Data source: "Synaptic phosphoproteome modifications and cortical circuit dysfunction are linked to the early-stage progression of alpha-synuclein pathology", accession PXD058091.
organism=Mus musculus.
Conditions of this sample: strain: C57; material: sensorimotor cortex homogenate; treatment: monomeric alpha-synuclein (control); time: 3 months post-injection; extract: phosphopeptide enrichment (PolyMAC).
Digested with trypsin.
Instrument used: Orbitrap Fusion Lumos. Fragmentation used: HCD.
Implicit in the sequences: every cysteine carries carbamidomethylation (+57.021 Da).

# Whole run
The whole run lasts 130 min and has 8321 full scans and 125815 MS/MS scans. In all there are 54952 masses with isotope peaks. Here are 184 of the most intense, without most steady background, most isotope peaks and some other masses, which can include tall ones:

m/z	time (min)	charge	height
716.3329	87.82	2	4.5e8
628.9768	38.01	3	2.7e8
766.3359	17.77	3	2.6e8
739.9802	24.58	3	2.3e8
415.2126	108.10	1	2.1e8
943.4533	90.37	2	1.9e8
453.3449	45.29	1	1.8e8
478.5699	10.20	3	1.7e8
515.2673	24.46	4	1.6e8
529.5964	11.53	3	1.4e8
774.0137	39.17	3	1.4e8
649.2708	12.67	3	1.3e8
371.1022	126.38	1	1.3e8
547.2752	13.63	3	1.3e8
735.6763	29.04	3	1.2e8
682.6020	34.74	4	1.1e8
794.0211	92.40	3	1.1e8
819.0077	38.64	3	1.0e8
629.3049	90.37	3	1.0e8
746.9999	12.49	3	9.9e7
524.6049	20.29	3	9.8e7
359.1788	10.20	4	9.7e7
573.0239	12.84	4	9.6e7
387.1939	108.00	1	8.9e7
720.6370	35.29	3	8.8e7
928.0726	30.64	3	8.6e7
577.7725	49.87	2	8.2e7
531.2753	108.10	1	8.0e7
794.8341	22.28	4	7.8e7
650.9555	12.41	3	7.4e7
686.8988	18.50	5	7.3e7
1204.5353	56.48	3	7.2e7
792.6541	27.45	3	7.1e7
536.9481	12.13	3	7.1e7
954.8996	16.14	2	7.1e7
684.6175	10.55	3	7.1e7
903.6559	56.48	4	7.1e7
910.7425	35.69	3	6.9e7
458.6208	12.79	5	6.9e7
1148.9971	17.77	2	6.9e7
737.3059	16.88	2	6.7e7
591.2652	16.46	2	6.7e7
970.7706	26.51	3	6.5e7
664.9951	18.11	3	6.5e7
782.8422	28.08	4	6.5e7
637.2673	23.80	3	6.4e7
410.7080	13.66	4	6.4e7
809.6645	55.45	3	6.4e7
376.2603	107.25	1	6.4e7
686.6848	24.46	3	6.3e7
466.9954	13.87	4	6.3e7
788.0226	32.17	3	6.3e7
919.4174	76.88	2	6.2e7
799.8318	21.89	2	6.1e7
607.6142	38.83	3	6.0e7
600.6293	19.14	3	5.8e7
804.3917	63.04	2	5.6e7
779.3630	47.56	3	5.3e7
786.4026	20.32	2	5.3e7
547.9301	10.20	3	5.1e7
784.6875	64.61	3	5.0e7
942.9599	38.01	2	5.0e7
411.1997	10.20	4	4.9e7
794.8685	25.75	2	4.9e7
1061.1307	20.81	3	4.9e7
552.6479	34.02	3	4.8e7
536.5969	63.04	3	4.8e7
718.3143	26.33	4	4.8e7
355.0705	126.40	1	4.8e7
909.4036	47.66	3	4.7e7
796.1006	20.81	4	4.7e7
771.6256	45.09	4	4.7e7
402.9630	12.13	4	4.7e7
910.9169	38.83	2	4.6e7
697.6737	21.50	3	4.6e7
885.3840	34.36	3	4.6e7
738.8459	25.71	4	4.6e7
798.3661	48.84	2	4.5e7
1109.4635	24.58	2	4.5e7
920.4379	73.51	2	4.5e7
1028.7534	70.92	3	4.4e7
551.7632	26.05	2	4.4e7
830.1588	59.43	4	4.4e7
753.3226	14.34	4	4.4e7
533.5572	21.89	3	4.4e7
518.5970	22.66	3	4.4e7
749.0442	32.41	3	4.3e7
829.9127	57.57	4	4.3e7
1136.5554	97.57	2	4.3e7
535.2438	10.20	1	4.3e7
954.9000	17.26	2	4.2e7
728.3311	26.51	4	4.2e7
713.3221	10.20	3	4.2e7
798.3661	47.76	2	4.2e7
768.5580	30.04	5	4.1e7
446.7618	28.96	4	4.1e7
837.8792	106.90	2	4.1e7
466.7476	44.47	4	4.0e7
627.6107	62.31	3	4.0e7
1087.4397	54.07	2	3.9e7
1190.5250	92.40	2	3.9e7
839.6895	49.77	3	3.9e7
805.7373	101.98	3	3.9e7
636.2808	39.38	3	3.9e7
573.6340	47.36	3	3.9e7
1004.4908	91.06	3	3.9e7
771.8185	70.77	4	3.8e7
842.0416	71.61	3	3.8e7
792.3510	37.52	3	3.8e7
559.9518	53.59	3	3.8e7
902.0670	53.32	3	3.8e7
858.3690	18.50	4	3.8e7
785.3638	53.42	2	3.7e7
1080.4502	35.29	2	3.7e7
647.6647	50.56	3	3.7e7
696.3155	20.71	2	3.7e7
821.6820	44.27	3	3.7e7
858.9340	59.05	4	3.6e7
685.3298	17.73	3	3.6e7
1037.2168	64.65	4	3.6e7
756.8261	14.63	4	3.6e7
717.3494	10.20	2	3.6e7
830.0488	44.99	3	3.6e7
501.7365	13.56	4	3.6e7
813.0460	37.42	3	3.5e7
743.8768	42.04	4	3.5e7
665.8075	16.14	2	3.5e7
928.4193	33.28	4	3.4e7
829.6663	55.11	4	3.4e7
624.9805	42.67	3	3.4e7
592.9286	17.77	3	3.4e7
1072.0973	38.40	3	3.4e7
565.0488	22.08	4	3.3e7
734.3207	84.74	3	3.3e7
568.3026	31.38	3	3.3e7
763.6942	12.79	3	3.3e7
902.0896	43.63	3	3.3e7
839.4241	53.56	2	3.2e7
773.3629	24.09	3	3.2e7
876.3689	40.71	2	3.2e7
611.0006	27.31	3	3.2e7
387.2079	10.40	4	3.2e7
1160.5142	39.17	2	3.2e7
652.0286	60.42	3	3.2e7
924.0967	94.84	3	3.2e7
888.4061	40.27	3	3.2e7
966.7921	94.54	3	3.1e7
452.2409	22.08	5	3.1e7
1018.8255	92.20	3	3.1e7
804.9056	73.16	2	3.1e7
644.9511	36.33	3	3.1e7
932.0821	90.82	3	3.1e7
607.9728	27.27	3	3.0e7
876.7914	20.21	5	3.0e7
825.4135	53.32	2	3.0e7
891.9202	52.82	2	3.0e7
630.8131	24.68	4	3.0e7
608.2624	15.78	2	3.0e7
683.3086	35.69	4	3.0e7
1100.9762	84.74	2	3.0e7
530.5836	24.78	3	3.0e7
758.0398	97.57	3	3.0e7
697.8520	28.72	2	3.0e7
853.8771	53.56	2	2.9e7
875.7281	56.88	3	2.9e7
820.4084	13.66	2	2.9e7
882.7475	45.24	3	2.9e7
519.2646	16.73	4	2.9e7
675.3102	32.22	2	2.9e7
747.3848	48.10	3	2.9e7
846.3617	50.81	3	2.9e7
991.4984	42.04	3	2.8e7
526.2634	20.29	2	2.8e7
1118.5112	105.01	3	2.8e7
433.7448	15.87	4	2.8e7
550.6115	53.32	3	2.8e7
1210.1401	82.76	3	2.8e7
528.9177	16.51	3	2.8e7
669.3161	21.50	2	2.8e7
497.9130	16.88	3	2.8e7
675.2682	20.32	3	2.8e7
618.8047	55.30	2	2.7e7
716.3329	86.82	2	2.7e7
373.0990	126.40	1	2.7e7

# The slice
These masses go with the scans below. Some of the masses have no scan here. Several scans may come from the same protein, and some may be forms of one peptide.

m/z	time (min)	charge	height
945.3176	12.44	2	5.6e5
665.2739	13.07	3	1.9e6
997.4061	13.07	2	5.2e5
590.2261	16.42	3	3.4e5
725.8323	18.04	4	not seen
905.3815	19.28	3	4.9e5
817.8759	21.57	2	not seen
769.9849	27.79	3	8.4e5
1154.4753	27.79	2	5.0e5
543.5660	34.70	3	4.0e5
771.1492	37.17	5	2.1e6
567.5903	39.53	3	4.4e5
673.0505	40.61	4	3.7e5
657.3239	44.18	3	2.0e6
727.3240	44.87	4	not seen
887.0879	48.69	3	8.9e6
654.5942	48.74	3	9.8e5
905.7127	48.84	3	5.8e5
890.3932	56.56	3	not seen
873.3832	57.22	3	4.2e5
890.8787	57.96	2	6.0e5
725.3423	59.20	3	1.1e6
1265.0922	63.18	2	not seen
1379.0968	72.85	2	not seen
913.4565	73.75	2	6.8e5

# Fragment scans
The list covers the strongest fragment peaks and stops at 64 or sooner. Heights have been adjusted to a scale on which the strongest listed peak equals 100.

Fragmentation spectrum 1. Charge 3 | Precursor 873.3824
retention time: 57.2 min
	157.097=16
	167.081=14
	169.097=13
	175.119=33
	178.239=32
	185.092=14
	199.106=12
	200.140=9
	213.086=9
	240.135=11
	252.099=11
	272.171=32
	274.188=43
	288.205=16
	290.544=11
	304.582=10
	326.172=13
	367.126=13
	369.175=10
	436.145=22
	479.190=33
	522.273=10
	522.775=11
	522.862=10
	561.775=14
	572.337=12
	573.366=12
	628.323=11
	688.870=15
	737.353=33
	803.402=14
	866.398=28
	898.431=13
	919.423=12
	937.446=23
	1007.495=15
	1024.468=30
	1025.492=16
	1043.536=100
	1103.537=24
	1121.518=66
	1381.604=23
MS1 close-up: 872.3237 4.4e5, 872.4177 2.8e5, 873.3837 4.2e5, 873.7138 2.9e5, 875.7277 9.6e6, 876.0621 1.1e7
Putative IDs:
1. (-17.03)-QSLGES(+79.97)PRTLS(+79.97)PTPSAEGYQDVR | 0.35
2. (-17.03)-QSLGESPRTLS(+79.97)PT(+79.97)PSAEGYQDVR | 0.25
3. (-17.03)-QSLGES(+79.97)PRTLSPT(+79.97)PSAEGYQDVR | 0.10
4. (-17.03)-QSLGESPRT(+79.97)LS(+79.97)PTPSAEGYQDVR | 0.05
Same sequence; the site is what is uncertain.
From: Actin-binding LIM protein 1 (Ablim1, Q8K4G5), if the peptide is right
Labelled peaks for the first candidate: 1121.518 is y10, 274.188 is y2, 479.190 is int. TLS(+79.97)P, 175.119 is y1, 737.353 is y6, 1024.468 is y9, 866.398 is y7, 937.446 is y8, 919.423 is y8-H2O, 369.175 is b4

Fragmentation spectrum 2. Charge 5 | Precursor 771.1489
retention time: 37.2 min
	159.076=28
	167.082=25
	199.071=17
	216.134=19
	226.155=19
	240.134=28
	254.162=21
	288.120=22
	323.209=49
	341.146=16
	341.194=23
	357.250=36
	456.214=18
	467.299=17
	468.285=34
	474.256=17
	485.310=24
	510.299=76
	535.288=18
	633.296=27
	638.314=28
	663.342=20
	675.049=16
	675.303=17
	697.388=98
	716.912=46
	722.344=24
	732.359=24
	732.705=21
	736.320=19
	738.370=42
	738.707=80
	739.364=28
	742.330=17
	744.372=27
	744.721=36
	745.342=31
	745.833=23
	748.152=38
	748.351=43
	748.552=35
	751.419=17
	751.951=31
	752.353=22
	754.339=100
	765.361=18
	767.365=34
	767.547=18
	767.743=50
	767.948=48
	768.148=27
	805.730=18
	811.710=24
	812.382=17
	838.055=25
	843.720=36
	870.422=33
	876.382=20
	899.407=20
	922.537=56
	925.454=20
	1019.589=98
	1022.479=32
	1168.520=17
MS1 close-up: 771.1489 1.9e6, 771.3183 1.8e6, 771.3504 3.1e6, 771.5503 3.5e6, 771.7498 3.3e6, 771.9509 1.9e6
Putative IDs:
1. ES(+79.97)EKSLENETLNKEEDCHS(+79.97)PTSKPPKPDQPLK | 0.40
2. ESEKS(+79.97)LENETLNKEEDCHS(+79.97)PTSKPPKPDQPLK | 0.30
3. ESEKSLENET(+79.97)LNKEEDCHS(+79.97)PTSKPPKPDQPLK | 0.05
Same sequence; the site is what is uncertain.
From: Eukaryotic translation initiation factor 4B (Eif4b, Q8BGD9), if the peptide is right
Labelled peaks for the first candidate: 697.388 is y6, 1019.589 is y9, 510.299 is y9++, 922.537 is y8, 767.743 is precursor-NH3^5, 323.209 is int. KPP, 767.948 is precursor-NH3^5 isotope, 716.912 is y13++, 357.250 is y3, 468.285 is y4-NH3, 745.342 is y31^5, 768.148 is precursor-NH3^5 2nd isotope, 838.055 is y21+++, 485.310 is y4, 663.342 is int. PPKPDQ, 899.407 is b8-H3PO4, 767.547 is precursor-H2O^5, 456.214 is b4-H3PO4, 535.288 is int. PPKPD, 751.419 is y14-H3PO4++, 199.071 is b2-H3PO4, 467.299 is y4-H2O, 341.146 is int. PDQ

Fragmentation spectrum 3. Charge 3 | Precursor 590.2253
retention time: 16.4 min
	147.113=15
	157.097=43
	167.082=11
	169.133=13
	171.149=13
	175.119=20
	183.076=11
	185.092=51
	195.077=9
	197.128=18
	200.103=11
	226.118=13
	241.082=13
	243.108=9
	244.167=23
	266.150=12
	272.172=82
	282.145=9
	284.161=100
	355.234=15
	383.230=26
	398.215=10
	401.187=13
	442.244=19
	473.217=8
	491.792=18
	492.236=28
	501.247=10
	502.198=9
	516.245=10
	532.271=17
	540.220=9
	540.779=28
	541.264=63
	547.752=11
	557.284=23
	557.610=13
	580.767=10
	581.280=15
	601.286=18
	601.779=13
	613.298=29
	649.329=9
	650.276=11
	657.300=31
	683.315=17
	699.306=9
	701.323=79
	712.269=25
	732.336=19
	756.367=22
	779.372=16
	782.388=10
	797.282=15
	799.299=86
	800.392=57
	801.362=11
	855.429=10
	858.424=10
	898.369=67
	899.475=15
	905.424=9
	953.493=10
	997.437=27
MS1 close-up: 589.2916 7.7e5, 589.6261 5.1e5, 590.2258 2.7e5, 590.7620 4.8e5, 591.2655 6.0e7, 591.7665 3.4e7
Putative IDs:
1. GGQEPAGAGS(+79.97)PS(+79.97)PPEDR | 0.90
From: Protocadherin 1 (Pcdh1, F7BJK1)
Labelled peaks: 613.298 is y5, 175.119 is y1, 779.372 is y7-H3PO4, 650.276 is y13-H3PO4++, 516.245 is y4, 243.108 is b3, 502.198 is y9-H3PO4++

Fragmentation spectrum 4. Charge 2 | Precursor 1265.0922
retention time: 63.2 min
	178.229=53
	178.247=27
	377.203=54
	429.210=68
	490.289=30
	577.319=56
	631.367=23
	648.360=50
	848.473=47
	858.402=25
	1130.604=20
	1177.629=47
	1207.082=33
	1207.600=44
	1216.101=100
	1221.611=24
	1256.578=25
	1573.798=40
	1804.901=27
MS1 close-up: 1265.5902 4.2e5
Putative IDs:
1. SSKGS(+79.97)PTGSSPNNASELSLASLTEK | 0.65
2. SS(+79.97)KGSPTGSSPNNASELSLASLTEK | 0.15
3. S(+79.97)SKGSPTGSSPNNASELSLASLTEK | 0.05
Same sequence; the site is what is uncertain.
From: Cytospin-B (Specc1, Q5SXY1)
Labelled peaks for the first candidate: 1216.101 is precursor-H3PO4++, 429.210 is b5-H3PO4, 577.319 is y5, 377.203 is y3, 648.360 is y6, 1177.629 is y11, 848.473 is y8, 1573.798 is y15, 490.289 is y4, 1804.901 is y18, 858.402 is b10-H3PO4, 1256.578 is precursor-NH3++

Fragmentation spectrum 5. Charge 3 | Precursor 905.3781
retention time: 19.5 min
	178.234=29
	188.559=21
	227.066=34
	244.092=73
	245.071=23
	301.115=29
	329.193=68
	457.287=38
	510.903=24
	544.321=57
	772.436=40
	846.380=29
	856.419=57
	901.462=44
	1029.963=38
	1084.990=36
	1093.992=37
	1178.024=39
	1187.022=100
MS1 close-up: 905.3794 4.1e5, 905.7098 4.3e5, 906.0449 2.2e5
Putative IDs:
1. DQGEEEES(+79.97)SRQEAEEEEVSKPGR | 0.45
2. DQGEEEESS(+79.97)RQEAEEEEVSKPGR | 0.45
Same sequence; the site is what is uncertain.
From: ATP-binding cassette sub-family A member 7 (Abca7, Q91V24)
Labelled peaks for the first candidate: 1187.022 is y21-H3PO4++, 244.092 is b2, 329.193 is y3, 544.321 is y5, 901.462 is y8, 772.436 is y7, 457.287 is y4, 1093.992 is y19-H3PO4++, 227.066 is b2-NH3, 301.115 is b3

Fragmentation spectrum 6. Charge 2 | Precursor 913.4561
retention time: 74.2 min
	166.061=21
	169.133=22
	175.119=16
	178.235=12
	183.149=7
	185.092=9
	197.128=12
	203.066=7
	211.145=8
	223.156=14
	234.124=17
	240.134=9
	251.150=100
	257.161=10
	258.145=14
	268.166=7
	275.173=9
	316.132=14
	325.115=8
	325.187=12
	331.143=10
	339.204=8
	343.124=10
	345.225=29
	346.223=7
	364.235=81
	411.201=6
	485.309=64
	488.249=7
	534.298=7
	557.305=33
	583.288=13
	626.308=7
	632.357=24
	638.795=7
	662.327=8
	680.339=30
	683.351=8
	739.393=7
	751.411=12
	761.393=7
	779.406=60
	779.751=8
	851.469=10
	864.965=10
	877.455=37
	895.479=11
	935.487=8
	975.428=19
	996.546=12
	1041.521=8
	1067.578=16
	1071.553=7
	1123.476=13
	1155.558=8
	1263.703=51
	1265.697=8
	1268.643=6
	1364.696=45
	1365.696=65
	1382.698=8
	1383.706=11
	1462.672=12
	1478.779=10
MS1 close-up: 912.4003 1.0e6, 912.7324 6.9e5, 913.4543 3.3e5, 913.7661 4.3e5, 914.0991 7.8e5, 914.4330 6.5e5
Putative IDs:
1. IHLPLNYPPGS(+79.97)PDLGR | 0.90
From: Protocadherin 1 (Pcdh1, F7BJK1)
Labelled peaks: 251.150 is b2, 364.235 is b3, 1365.696 is y13-H3PO4 isotope, 1364.696 is y13-H3PO4, 877.455 is y9-H3PO4, 557.305 is y5, 345.225 is y3, 975.428 is y9, 175.119 is y1, 223.156 is a2, 325.187 is int. PLN, 1462.672 is y13, 1383.706 is b13-H3PO4, 851.469 is b7, 683.351 is y7-H3PO4, 739.393 is y14-H3PO4++, 346.223 is b3-H2O, 488.249 is int. PLNY

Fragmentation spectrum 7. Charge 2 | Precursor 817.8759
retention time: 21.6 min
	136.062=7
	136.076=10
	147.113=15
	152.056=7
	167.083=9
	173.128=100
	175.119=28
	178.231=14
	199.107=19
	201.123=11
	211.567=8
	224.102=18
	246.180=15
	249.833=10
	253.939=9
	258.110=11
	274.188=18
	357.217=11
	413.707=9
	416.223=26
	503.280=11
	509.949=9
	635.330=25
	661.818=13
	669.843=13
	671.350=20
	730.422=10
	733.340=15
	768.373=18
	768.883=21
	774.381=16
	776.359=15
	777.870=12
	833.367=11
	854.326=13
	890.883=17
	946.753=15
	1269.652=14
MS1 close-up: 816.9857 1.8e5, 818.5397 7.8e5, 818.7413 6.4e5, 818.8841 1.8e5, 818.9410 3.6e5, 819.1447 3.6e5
Putative IDs:
1. TPS(+79.97)PGEQQQVQEVK | 0.90
From: Small membrane A-kinase anchor protein (Q9CPS8)
Labelled peaks: 635.330 is y11++, 768.883 is precursor-H3PO4++, 199.107 is b2, 246.180 is y2, 147.113 is y1, 1269.652 is y11, 669.843 is y12-H3PO4++, 357.217 is y3-H2O, 503.280 is y4, 730.422 is y6

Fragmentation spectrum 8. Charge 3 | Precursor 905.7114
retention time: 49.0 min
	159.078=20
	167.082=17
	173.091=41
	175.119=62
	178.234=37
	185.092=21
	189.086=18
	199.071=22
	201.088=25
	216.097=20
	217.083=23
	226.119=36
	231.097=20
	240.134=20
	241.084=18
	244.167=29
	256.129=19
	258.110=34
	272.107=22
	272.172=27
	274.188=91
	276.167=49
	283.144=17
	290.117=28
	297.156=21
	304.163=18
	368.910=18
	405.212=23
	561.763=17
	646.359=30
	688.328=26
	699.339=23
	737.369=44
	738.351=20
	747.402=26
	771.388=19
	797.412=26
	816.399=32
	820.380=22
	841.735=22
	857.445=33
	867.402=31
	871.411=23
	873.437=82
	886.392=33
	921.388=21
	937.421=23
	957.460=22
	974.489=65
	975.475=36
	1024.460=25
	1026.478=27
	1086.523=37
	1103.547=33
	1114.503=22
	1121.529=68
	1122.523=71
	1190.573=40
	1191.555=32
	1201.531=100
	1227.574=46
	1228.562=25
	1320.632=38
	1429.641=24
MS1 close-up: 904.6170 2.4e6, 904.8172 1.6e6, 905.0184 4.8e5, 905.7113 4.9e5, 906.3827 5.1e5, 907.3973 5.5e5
Putative IDs:
1. QSLGES(+79.97)PRTLS(+79.97)PT(+79.97)PSAEGYQDVR | 0.55
2. QSLGES(+79.97)PRT(+79.97)LS(+79.97)PTPSAEGYQDVR | 0.10
3. QSLGESPRT(+79.97)LS(+79.97)PT(+79.97)PSAEGYQDVR | 0.05
4. QSLGES(+79.97)PRT(+79.97)LSPT(+79.97)PSAEGYQDVR | 0.05
Same sequence; the site is what is uncertain.
From: Actin-binding LIM protein 1 (Ablim1, Q8K4G5), if the peptide is right
Labelled peaks for the first candidate: 1201.531 is y21-H3PO4++, 274.188 is y2, 1122.523 is y10 isotope, 1121.529 is y10, 175.119 is y1, 737.369 is y6, 258.110 is int. AEG, 1024.460 is y9, 937.421 is y8, 199.071 is b2-NH3, 216.097 is b2, 256.129 is int. PSA

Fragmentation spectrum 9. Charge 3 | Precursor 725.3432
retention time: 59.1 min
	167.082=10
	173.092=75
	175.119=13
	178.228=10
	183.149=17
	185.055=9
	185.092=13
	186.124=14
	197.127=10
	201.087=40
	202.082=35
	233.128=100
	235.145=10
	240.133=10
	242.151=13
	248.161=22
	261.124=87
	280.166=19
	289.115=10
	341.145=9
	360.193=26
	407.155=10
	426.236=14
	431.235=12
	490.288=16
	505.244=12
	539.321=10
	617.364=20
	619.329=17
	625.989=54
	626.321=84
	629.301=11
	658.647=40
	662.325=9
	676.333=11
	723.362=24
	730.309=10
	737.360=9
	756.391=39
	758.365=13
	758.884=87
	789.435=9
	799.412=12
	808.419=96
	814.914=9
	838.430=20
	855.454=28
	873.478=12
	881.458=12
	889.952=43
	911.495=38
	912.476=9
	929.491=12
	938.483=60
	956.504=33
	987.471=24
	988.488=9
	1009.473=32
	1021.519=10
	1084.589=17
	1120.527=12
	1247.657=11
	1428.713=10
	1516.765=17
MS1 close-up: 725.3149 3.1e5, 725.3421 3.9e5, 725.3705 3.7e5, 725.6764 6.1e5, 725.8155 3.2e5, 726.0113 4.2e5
Putative IDs:
1. AEPYVAS(+79.97)EYKTVHEELTK | 0.99
From: Dedicator of cytokinesis protein 9 (Dock9, Q8BIK4)
Labelled peaks: 233.128 is int. PY-CO, 808.419 is y14-H3PO4++, 758.884 is y13-H3PO4++, 261.124 is int. PY, 173.092 is a2, 938.483 is y8-H2O, 889.952 is y15-H3PO4++, 201.087 is b2, 658.647 is y16+++, 756.391 is y6, 956.504 is y8, 855.454 is y7, 360.193 is int. PYV, 987.471 is y16++, 723.362 is y12-H3PO4++, 248.161 is y2, 838.430 is y7-NH3, 1084.589 is y9, 619.329 is y5, 1516.765 is y13-H3PO4, 490.288 is y4, 1120.527 is b10-H3PO4, 1247.657 is y10

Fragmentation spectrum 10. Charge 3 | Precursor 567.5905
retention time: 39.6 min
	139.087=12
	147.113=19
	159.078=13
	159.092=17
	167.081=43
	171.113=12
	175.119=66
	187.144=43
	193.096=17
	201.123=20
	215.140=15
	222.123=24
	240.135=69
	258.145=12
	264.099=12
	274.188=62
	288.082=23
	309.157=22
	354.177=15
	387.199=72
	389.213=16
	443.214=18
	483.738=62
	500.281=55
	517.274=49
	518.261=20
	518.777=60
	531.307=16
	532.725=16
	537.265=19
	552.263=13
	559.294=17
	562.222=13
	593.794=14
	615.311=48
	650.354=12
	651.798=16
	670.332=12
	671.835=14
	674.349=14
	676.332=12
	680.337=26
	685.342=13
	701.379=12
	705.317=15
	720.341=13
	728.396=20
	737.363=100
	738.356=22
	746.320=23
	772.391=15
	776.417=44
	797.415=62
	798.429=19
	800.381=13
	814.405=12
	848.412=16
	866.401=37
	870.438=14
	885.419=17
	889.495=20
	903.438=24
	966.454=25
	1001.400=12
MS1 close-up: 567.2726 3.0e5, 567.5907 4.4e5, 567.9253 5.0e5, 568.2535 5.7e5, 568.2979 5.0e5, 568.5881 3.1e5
Putative IDs:
1. TLSPTPS(+79.97)AEGYQDVR | 0.40
2. TLS(+79.97)PTPSAEGYQDVR | 0.35
3. TLSPT(+79.97)PSAEGYQDVR | 0.25
Same sequence; the site is what is uncertain.
From: Actin-binding LIM protein 1 (Ablim1, Q8K4G5)
Labelled peaks for the first candidate: 737.363 is y6, 175.119 is y1, 274.188 is y2, 517.274 is y4, 187.144 is a2, 866.401 is y7, 680.337 is y5, 746.320 is b7-H2O, 389.213 is y3, 215.140 is b2, 552.263 is y10-H3PO4++

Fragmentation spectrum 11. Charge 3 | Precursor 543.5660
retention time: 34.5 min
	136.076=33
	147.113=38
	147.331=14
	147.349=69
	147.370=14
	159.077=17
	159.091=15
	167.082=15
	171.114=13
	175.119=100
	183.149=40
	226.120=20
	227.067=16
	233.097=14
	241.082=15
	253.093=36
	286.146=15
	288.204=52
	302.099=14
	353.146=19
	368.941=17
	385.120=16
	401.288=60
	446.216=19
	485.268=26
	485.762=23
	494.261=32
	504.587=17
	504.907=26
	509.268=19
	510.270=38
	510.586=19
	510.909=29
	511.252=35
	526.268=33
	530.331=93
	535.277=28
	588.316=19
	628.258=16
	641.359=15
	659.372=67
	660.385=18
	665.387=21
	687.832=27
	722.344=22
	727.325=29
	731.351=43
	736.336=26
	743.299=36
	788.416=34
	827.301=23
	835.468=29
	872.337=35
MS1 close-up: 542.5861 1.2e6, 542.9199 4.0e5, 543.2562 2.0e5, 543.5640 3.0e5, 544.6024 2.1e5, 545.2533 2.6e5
Putative IDs:
1. SS(+79.97)GREEDEEELLR | 0.50
2. S(+79.97)SGREEDEEELLR | 0.45
Same sequence; the site is what is uncertain.
From: Actin-binding LIM protein 1 (Ablim1, Q8K4G5)
Labelled peaks for the first candidate: 175.119 is y1, 530.331 is y4, 659.372 is y5, 401.288 is y3, 288.204 is y2, 743.299 is b7-H3PO4, 872.337 is b8-H3PO4, 788.416 is y6, 510.909 is precursor-H3PO4+++, 687.832 is y11++, 722.344 is y12-H3PO4++, 641.359 is y5-H2O

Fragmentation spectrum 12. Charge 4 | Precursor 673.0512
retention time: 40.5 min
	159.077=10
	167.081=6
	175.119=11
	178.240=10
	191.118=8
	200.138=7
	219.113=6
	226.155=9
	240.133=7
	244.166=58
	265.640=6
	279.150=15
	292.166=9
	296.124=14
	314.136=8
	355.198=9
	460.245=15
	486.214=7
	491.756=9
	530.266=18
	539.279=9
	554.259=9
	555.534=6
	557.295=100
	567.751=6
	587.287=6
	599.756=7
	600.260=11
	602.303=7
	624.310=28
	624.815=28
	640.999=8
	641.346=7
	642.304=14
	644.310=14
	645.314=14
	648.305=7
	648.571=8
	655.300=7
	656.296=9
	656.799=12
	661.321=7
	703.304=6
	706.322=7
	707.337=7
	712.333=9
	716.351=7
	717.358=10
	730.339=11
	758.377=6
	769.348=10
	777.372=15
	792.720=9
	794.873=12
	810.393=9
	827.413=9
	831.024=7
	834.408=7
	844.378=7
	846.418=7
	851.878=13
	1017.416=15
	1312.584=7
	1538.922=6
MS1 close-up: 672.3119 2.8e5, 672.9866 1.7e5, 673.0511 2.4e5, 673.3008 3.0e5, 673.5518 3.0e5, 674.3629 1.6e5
Putative IDs:
1. YKDSAQKDDM(+15.99)IFEDCGNVPSEPK | 0.90
From: Sodium/potassium-transporting ATPase subunit beta-1 (Atp1b1, P14094)
Labelled peaks: 557.295 is y5, 244.166 is y2, 279.150 is y5++, 1017.416 is b17++, 460.245 is y4, 296.124 is int. PSE-H2O, 851.878 is b14++, 656.799 is b11++ isotope, 600.260 is y21++++, 292.166 is b2, 226.155 is y2-H2O, 355.198 is y3-H2O, 656.296 is b11++, 539.279 is y5-H2O, 810.393 is y8-NH3, 314.136 is int. PSE, 599.756 is b10++

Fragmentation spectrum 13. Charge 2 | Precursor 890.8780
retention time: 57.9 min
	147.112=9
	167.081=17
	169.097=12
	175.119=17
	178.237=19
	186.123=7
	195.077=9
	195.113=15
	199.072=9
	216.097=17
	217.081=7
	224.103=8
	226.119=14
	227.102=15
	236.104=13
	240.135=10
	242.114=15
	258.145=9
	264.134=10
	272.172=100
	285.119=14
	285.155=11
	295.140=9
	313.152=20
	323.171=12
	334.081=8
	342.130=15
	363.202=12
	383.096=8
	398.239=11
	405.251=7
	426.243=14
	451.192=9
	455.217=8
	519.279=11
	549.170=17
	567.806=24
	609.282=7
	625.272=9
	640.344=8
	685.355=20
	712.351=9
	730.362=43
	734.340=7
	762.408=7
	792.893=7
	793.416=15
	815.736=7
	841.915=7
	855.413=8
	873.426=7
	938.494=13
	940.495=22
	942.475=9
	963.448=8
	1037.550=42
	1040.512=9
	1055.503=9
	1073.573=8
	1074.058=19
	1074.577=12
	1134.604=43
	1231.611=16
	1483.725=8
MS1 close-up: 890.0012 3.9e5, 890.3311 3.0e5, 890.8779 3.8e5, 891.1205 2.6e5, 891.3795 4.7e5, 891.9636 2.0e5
Putative IDs:
1. SQS(+79.97)PS(+79.97)PPPLPEDLEK | 0.99
From: Apoptotic chromatin condensation inducer in the nucleus (Acin1, Q9JIX8)
Labelled peaks: 1134.604 is y10, 730.362 is y6, 1037.550 is y9, 567.806 is y10++, 940.495 is y8, 216.097 is b2, 549.170 is b5-H3PO4, 342.130 is int. PED, 285.119 is b3-H3PO4, 519.279 is y9++, 147.112 is y1, 199.072 is b2-NH3, 258.145 is y2-H2O, 712.351 is y6-H2O, 383.096 is b3, 455.217 is int. LPED, 734.340 is y13-H3PO4++, 405.251 is int. PPPL

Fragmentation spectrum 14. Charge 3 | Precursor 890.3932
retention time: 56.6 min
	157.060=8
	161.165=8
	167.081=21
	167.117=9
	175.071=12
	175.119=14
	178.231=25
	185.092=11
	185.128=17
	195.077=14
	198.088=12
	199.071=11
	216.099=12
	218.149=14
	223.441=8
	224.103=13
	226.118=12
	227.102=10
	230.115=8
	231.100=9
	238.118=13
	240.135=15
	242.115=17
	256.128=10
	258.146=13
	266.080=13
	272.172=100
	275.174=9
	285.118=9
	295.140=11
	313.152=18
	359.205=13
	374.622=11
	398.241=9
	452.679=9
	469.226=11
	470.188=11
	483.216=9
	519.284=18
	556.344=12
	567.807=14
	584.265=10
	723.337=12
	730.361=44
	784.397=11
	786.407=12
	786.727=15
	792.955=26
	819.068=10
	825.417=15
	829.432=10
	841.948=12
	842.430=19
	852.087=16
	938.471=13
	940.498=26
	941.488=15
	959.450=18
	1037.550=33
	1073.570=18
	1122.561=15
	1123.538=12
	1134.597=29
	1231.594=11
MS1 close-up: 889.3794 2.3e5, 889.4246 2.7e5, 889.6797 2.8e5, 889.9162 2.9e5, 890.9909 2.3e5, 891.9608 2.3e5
Putative IDs:
1. SSQSLEEKSQS(+79.97)PS(+79.97)PPPLPEDLEK | 0.25
2. SSQSLEEKS(+79.97)QS(+79.97)PSPPPLPEDLEK | 0.10
3. SSQS(+79.97)LEEKSQS(+79.97)PSPPPLPEDLEK | 0.10
Same sequence; the site is what is uncertain.
From: Apoptotic chromatin condensation inducer in the nucleus (Acin1, Q9JIX8), if the peptide is right
Labelled peaks for the first candidate: 730.361 is y6, 1037.550 is y9, 1134.597 is y10, 940.498 is y8, 519.284 is y9++, 959.450 is b9-NH3, 567.807 is y10++, 258.146 is y2-H2O, 175.071 is b2, 285.118 is b3-H2O, 157.060 is b2-H2O

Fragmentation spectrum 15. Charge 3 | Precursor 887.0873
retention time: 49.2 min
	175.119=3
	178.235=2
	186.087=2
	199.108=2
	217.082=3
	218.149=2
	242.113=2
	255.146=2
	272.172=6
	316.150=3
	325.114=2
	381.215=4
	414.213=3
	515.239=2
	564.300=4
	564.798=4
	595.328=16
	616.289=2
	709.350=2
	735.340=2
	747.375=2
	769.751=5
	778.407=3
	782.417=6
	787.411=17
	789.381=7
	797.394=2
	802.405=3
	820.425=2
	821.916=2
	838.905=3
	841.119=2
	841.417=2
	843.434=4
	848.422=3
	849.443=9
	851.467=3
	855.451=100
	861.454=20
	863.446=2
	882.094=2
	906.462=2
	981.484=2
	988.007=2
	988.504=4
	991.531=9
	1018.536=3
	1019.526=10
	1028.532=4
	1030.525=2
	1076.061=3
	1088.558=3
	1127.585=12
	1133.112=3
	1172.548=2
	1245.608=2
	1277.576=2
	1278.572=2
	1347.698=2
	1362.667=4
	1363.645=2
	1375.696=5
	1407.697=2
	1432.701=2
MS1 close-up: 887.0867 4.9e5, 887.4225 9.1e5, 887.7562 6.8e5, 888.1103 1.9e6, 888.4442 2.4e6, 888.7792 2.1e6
Putative IDs:
1. TS(+79.97)SESIYSRPGSSIPGSPGHTIYAK | 0.25
2. TSS(+79.97)ESIYSRPGSSIPGSPGHTIYAK | 0.20
3. T(+79.97)SSESIYSRPGSSIPGSPGHTIYAK | 0.20
4. TSSES(+79.97)IYSRPGSSIPGSPGHTIYAK | 0.20
Same sequence; the site is what is uncertain.
From: Actin-binding LIM protein 1 (Ablim1, Q8K4G5)
Labelled peaks for the first candidate: 1127.585 is y11, 988.504 is y19++ isotope, 564.798 is y11++ isotope, 381.215 is y3, 564.300 is y11++, 1030.525 is y10, 906.462 is y18++, 218.149 is y2, 1172.548 is b23-H3PO4++, 988.007 is y19++

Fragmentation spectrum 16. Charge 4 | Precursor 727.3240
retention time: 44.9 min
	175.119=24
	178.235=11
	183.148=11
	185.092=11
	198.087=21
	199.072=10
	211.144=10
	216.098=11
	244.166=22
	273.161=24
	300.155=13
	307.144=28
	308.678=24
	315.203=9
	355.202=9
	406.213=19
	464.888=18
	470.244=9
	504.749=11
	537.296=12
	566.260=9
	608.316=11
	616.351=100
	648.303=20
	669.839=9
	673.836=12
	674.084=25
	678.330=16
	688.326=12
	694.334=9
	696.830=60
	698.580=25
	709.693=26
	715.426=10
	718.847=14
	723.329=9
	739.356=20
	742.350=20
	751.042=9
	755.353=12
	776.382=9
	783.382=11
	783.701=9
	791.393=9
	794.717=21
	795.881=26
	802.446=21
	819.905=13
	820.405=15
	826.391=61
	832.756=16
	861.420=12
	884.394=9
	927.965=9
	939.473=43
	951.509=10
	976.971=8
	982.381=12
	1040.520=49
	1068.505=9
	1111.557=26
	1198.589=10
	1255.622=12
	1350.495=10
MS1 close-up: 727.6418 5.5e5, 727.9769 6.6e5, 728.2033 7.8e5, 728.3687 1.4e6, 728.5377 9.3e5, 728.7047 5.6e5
Putative IDs:
1. QSLGES(+79.97)PRTLS(+79.97)PTPSAEGYQDVRDR | 0.60
2. QSLGES(+79.97)PRT(+79.97)LSPTPSAEGYQDVRDR | 0.20
3. QSLGESPRT(+79.97)LS(+79.97)PTPSAEGYQDVRDR | 0.05
Same sequence; the site is what is uncertain.
From: Actin-binding LIM protein 1 (Ablim1, Q8K4G5)
Labelled peaks for the first candidate: 696.830 is y12++, 795.881 is y14++, 175.119 is y1, 273.161 is y4++, 198.087 is b2-H2O, 648.303 is y11++, 742.350 is y19+++, 464.888 is y12+++, 300.155 is int. LGE, 504.749 is y8++, 216.098 is b2, 199.072 is b2-NH3, 566.260 is b10-H2O++

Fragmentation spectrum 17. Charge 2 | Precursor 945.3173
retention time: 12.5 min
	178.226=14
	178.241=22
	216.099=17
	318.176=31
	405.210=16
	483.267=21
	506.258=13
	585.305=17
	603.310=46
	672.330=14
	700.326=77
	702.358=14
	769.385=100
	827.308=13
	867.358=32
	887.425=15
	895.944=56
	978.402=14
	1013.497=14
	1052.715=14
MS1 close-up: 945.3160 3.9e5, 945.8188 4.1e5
Putative IDs:
1. SQS(+79.97)S(+79.97)DTEQPS(+79.97)PTSGGGK | 0.50
2. SQS(+79.97)SDT(+79.97)EQPS(+79.97)PTSGGGK | 0.15
3. SQSS(+79.97)DT(+79.97)EQPS(+79.97)PTSGGGK | 0.15
Same sequence; the site is what is uncertain.
From: Eukaryotic translation initiation factor 4B (Eif4b, Q8BGD9), if the peptide is right
Labelled peaks for the first candidate: 769.385 is y9-H3PO4, 603.310 is y7, 867.358 is y9, 318.176 is y4, 585.305 is y7-H2O, 216.099 is b2, 405.210 is y5, 978.402 is y10-NH3, 672.330 is y8-H3PO4, 506.258 is y6

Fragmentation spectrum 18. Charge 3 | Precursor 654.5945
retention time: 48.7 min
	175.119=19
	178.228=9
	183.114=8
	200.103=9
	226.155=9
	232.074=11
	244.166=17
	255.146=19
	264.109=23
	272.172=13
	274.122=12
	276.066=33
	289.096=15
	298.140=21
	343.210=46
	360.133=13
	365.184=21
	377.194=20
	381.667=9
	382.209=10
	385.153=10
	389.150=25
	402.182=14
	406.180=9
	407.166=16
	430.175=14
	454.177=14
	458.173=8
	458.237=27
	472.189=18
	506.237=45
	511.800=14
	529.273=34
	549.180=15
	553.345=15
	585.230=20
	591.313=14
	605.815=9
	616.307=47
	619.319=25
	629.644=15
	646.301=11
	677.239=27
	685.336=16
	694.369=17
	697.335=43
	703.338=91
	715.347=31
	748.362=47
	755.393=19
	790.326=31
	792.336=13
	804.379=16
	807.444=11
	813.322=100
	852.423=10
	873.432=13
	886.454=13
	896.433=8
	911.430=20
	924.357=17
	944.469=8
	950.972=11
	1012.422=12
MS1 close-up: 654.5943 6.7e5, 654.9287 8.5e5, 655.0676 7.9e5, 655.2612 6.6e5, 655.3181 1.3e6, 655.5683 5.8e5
Putative IDs:
1. DCLCQLCAQPMSSS(+79.97)PK | 0.80
2. DCLCQLCAQPMS(+79.97)SSPK | 0.10
3. DCLCQLCAQPMSS(+79.97)SPK | 0.10
Same sequence; the site is what is uncertain.
From: Actin-binding LIM protein 1 (Ablim1, Q8K4G5)
Labelled peaks for the first candidate: 813.322 is y7, 276.066 is b2, 790.326 is b6, 715.347 is y7-H3PO4, 677.239 is b5, 389.150 is b3, 585.230 is y5, 924.357 is y8-NH3, 244.166 is y2, 407.166 is y7++, 549.180 is b4, 402.182 is int. LCQ, 360.133 is int. CAQ, 1012.422 is y9, 226.155 is y2-H2O

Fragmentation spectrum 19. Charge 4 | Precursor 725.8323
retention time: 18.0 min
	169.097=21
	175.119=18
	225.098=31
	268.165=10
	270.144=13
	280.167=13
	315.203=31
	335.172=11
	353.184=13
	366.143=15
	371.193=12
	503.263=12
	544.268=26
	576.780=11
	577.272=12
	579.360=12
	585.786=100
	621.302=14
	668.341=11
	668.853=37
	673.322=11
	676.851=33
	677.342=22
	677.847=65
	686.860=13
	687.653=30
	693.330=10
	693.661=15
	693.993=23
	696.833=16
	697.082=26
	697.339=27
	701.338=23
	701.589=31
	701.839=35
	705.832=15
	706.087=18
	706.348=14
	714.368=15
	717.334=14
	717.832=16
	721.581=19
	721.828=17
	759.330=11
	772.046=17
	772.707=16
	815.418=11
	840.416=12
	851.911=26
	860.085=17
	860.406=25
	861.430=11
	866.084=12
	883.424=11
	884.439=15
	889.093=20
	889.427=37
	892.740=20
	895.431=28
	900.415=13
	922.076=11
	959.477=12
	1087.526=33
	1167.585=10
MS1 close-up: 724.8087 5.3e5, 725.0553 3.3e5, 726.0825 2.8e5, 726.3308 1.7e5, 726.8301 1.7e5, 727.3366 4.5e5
Putative IDs:
1. HSY(+79.97)TPTTSRSPQHFHRPGNEPSSGR | 0.35
2. HSYT(+79.97)PTTSRSPQHFHRPGNEPSSGR | 0.30
3. HSYTPTTSRS(+79.97)PQHFHRPGNEPSSGR | 0.10
Same sequence; the site is what is uncertain.
From: a variant or close relative of Actin-binding LIM protein 1 (Ablim1, Q8K4G5), if the peptide is right
Labelled peaks for the first candidate: 701.839 is precursor-H3PO4++++ 2nd isotope, 701.589 is precursor-H3PO4++++ isotope, 225.098 is b2, 895.431 is y16++, 851.911 is y15++, 701.338 is precursor-H3PO4++++, 892.740 is y23+++, 175.119 is y1, 900.415 is y9

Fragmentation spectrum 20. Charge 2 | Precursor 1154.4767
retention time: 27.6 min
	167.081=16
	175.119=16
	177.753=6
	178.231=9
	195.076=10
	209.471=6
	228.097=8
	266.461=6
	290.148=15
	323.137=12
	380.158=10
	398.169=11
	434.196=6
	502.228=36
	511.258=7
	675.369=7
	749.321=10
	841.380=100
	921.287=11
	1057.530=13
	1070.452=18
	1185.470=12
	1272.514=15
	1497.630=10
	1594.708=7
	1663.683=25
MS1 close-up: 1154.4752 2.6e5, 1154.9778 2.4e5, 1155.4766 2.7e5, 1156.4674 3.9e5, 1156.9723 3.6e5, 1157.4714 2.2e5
Putative IDs:
1. GSTTSIPS(+79.97)PQSDGGDPNQPDDR | 0.90
From: Nucleotidyltransferase MB21D2 (Mb21d2, Q8C525)
Labelled peaks: 841.380 is y7, 502.228 is y4, 1663.683 is y16-H3PO4, 1070.452 is y10, 175.119 is y1, 1272.514 is y12, 290.148 is y2, 1185.470 is y11, 749.321 is y14++, 1497.630 is y14, 228.097 is b3-H2O, 434.196 is b5

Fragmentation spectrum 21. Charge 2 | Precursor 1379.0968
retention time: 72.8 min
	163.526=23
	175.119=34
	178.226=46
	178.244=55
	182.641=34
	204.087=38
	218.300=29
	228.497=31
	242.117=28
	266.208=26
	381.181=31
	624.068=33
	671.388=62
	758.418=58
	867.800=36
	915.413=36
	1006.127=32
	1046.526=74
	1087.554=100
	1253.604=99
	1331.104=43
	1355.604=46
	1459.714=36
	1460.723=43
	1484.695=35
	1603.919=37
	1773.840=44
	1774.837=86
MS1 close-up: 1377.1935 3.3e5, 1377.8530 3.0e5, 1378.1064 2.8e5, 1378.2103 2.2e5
Putative IDs:
1. GPPEGSETMPYIDES(+79.97)PTMSPQLSAR | 0.90
From: Active breakpoint cluster region-related protein (Abr, Q5SSL4)
Labelled peaks: 1087.554 is y10, 1774.837 is y16-H3PO4 isotope, 671.388 is y6, 758.418 is y7, 1773.840 is y16-H3PO4, 175.119 is y1, 381.181 is b4

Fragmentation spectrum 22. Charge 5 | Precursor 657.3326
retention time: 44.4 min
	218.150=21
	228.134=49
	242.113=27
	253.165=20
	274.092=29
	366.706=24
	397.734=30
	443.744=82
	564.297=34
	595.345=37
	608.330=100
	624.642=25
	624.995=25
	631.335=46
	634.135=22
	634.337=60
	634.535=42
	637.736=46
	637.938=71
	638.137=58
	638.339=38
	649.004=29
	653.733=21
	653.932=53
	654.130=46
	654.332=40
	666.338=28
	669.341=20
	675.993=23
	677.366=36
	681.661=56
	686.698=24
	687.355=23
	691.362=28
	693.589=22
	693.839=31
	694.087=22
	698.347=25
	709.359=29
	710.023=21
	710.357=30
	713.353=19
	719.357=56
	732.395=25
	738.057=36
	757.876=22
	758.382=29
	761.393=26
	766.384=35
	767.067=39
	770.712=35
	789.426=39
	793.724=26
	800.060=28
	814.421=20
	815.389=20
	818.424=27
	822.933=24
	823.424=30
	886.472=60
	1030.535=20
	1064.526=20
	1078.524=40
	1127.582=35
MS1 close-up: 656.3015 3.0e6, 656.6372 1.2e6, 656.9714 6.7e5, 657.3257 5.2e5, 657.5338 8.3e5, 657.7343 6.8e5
Putative IDs:
1. LRPTRTS(+79.97)SESIYSRPGSSIPGSPGHTIYAK | 0.25
2. LRPTRT(+79.97)SSESIYSRPGSSIPGSPGHTIYAK | 0.15
3. LRPT(+79.97)RTSSESIYSRPGSSIPGSPGHTIYAK | 0.15
4. LRPTRTSS(+79.97)ESIYSRPGSSIPGSPGHTIYAK | 0.10
Same sequence; the site is what is uncertain.
From: a variant or close relative of Actin-binding LIM protein 1 (Ablim1, Q8K4G5), if the peptide is right
Labelled peaks for the first candidate: 443.744 is y8++, 637.938 is precursor-H3PO4^5 isotope, 886.472 is y8, 638.137 is precursor-H3PO4^5 2nd isotope, 681.661 is b18+++, 719.357 is b19+++, 653.932 is precursor-NH3^5, 637.736 is precursor-H3PO4^5, 654.130 is precursor-NH3^5 isotope, 1078.524 is b19++, 654.332 is precursor-NH3^5 2nd isotope, 789.426 is y7, 638.339 is precursor-H3PO4^5 3rd isotope, 595.345 is y5, 770.712 is b21+++, 1127.582 is y11, 564.297 is y11++, 397.734 is b7-H3PO4++, 242.113 is int. PGS, 732.395 is y6, 366.706 is y6++, 687.355 is b12-H3PO4++, 218.150 is y2, 653.733 is precursor-H2O^5, 253.165 is b2-NH3, 1030.535 is y10

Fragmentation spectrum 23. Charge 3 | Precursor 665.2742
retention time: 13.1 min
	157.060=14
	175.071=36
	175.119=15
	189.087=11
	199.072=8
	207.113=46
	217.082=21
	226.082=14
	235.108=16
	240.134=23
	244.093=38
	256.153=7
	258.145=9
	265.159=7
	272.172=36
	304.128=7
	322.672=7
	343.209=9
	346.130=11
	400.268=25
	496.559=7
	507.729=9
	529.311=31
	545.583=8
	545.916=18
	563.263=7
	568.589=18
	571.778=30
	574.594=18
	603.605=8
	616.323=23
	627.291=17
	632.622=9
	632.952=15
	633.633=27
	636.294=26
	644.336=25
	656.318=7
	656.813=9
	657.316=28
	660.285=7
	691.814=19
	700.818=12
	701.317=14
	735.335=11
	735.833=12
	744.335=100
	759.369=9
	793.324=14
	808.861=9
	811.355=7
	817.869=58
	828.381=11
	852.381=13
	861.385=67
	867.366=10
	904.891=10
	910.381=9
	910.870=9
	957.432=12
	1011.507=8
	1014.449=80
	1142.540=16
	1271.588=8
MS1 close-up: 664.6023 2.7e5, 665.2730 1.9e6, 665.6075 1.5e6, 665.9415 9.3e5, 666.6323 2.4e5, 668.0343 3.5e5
Putative IDs:
1. SSSFSEEKGES(+79.97)DDEKPR | 0.99
From: Apoptotic chromatin condensation inducer in the nucleus (Acin1, Q9JIX8)
Labelled peaks: 744.335 is y13-H3PO4++, 1014.449 is y9-H3PO4, 861.385 is y15-H3PO4++, 817.869 is y14-H3PO4++, 207.113 is int. SF-CO, 244.093 is b3-H2O, 175.071 is b2, 272.172 is y2, 529.311 is y4, 571.778 is y10-H3PO4++, 636.294 is y11-H3PO4++, 644.336 is y5, 400.268 is y3, 240.134 is int. EK-H2O, 217.082 is int. SE, 1142.540 is y10-H3PO4, 235.108 is int. SF, 175.119 is y1, 632.952 is precursor-H3PO4+++ isotope, 157.060 is b2-H2O, 793.324 is y13++, 701.317 is y12-H3PO4++ isotope, 957.432 is y8-H3PO4, 700.818 is y12-H3PO4++, 828.381 is y7-H3PO4, 189.087 is int. SE-CO, 904.891 is y16-H3PO4++, 632.622 is precursor-H3PO4+++, 910.381 is y15++, 759.369 is y6, 258.145 is int. EK, 507.729 is y9-H3PO4++, 1271.588 is y11-H3PO4, 199.072 is int. SE-H2O, 322.672 is y5++, 256.153 is y4-H2O++, 265.159 is y4++

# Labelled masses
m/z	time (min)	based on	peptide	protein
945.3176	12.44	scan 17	SQS(+79.97)S(+79.97)DTEQPS(+79.97)PTSGGGK (uncertain)	Eif4b, if the peptide is right
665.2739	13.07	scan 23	SSSFSEEKGES(+79.97)DDEKPR	Acin1
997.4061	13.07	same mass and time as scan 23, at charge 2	SSSFSEEKGES(+79.97)DDEKPR	Acin1
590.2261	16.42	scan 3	GGQEPAGAGS(+79.97)PS(+79.97)PPEDR	Pcdh1
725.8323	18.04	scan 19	HSY(+79.97)TPTTSRSPQHFHRPGNEPSSGR (only a guess)	a variant or close relative of Ablim1, if the peptide is right
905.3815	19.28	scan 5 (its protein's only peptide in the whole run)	DQGEEEES(+79.97)SRQEAEEEEVSKPGR (site uncertain)	Abca7 (rests on one peptide)
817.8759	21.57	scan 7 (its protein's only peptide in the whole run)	TPS(+79.97)PGEQQQVQEVK	Small membrane A-kinase anchor protein (Q9CPS8) (rests on one peptide)
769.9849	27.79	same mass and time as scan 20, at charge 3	GSTTSIPS(+79.97)PQSDGGDPNQPDDR	Mb21d2
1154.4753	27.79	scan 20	GSTTSIPS(+79.97)PQSDGGDPNQPDDR	Mb21d2
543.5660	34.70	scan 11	SS(+79.97)GREEDEEELLR (site uncertain)	Ablim1
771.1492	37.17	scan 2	ES(+79.97)EKSLENETLNKEEDCHS(+79.97)PTSKPPKPDQPLK (only a guess)	Eif4b, if the peptide is right
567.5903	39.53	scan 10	TLSPTPS(+79.97)AEGYQDVR (site uncertain)	Ablim1
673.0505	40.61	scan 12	YKDSAQKDDM(+15.99)IFEDCGNVPSEPK	Atp1b1
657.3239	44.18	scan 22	LRPTRTS(+79.97)SESIYSRPGSSIPGSPGHTIYAK (only a guess)	a variant or close relative of Ablim1, if the peptide is right
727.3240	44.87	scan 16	QSLGES(+79.97)PRTLS(+79.97)PTPSAEGYQDVRDR (site uncertain)	Ablim1
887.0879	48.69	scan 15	TS(+79.97)SESIYSRPGSSIPGSPGHTIYAK (site uncertain)	Ablim1
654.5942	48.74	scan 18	DCLCQLCAQPMSSS(+79.97)PK (site uncertain)	Ablim1
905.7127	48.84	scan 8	QSLGES(+79.97)PRTLS(+79.97)PT(+79.97)PSAEGYQDVR (uncertain)	Ablim1, if the peptide is right
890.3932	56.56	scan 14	SSQSLEEKSQS(+79.97)PS(+79.97)PPPLPEDLEK (only a guess)	Acin1, if the peptide is right
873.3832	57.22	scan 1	(-17.03)-QSLGES(+79.97)PRTLS(+79.97)PTPSAEGYQDVR (only a guess)	Ablim1, if the peptide is right
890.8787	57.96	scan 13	SQS(+79.97)PS(+79.97)PPPLPEDLEK	Acin1
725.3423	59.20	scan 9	AEPYVAS(+79.97)EYKTVHEELTK	Dock9
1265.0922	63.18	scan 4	SSKGS(+79.97)PTGSSPNNASELSLASLTEK (site uncertain)	Specc1
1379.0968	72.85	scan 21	GPPEGSETMPYIDES(+79.97)PTMSPQLSAR	Abr
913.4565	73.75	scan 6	IHLPLNYPPGS(+79.97)PDLGR	Pcdh1

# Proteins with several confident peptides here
- Scans 3 and 6: 2 peptides of Protocadherin 1 (Pcdh1, F7BJK1). These scans cover residues 791-806 and 1001-1017 of its 1077 residues.
- Scans 10, 11, 15, 16 and 18: 5 peptides of Actin-binding LIM protein 1 (Ablim1, Q8K4G5). These scans cover residues 203-218, 395-419, 465-489 and 670-682 of its 861 residues. Scans 1, 8, 19 and 22 may belong here too.
- Scans 13 and 23: 2 peptides of Apoptotic chromatin condensation inducer in the nucleus (Acin1, Q9JIX8). These scans cover residues 206-222 and 387-401 of its 1338 residues. Scan 14 may belong here too.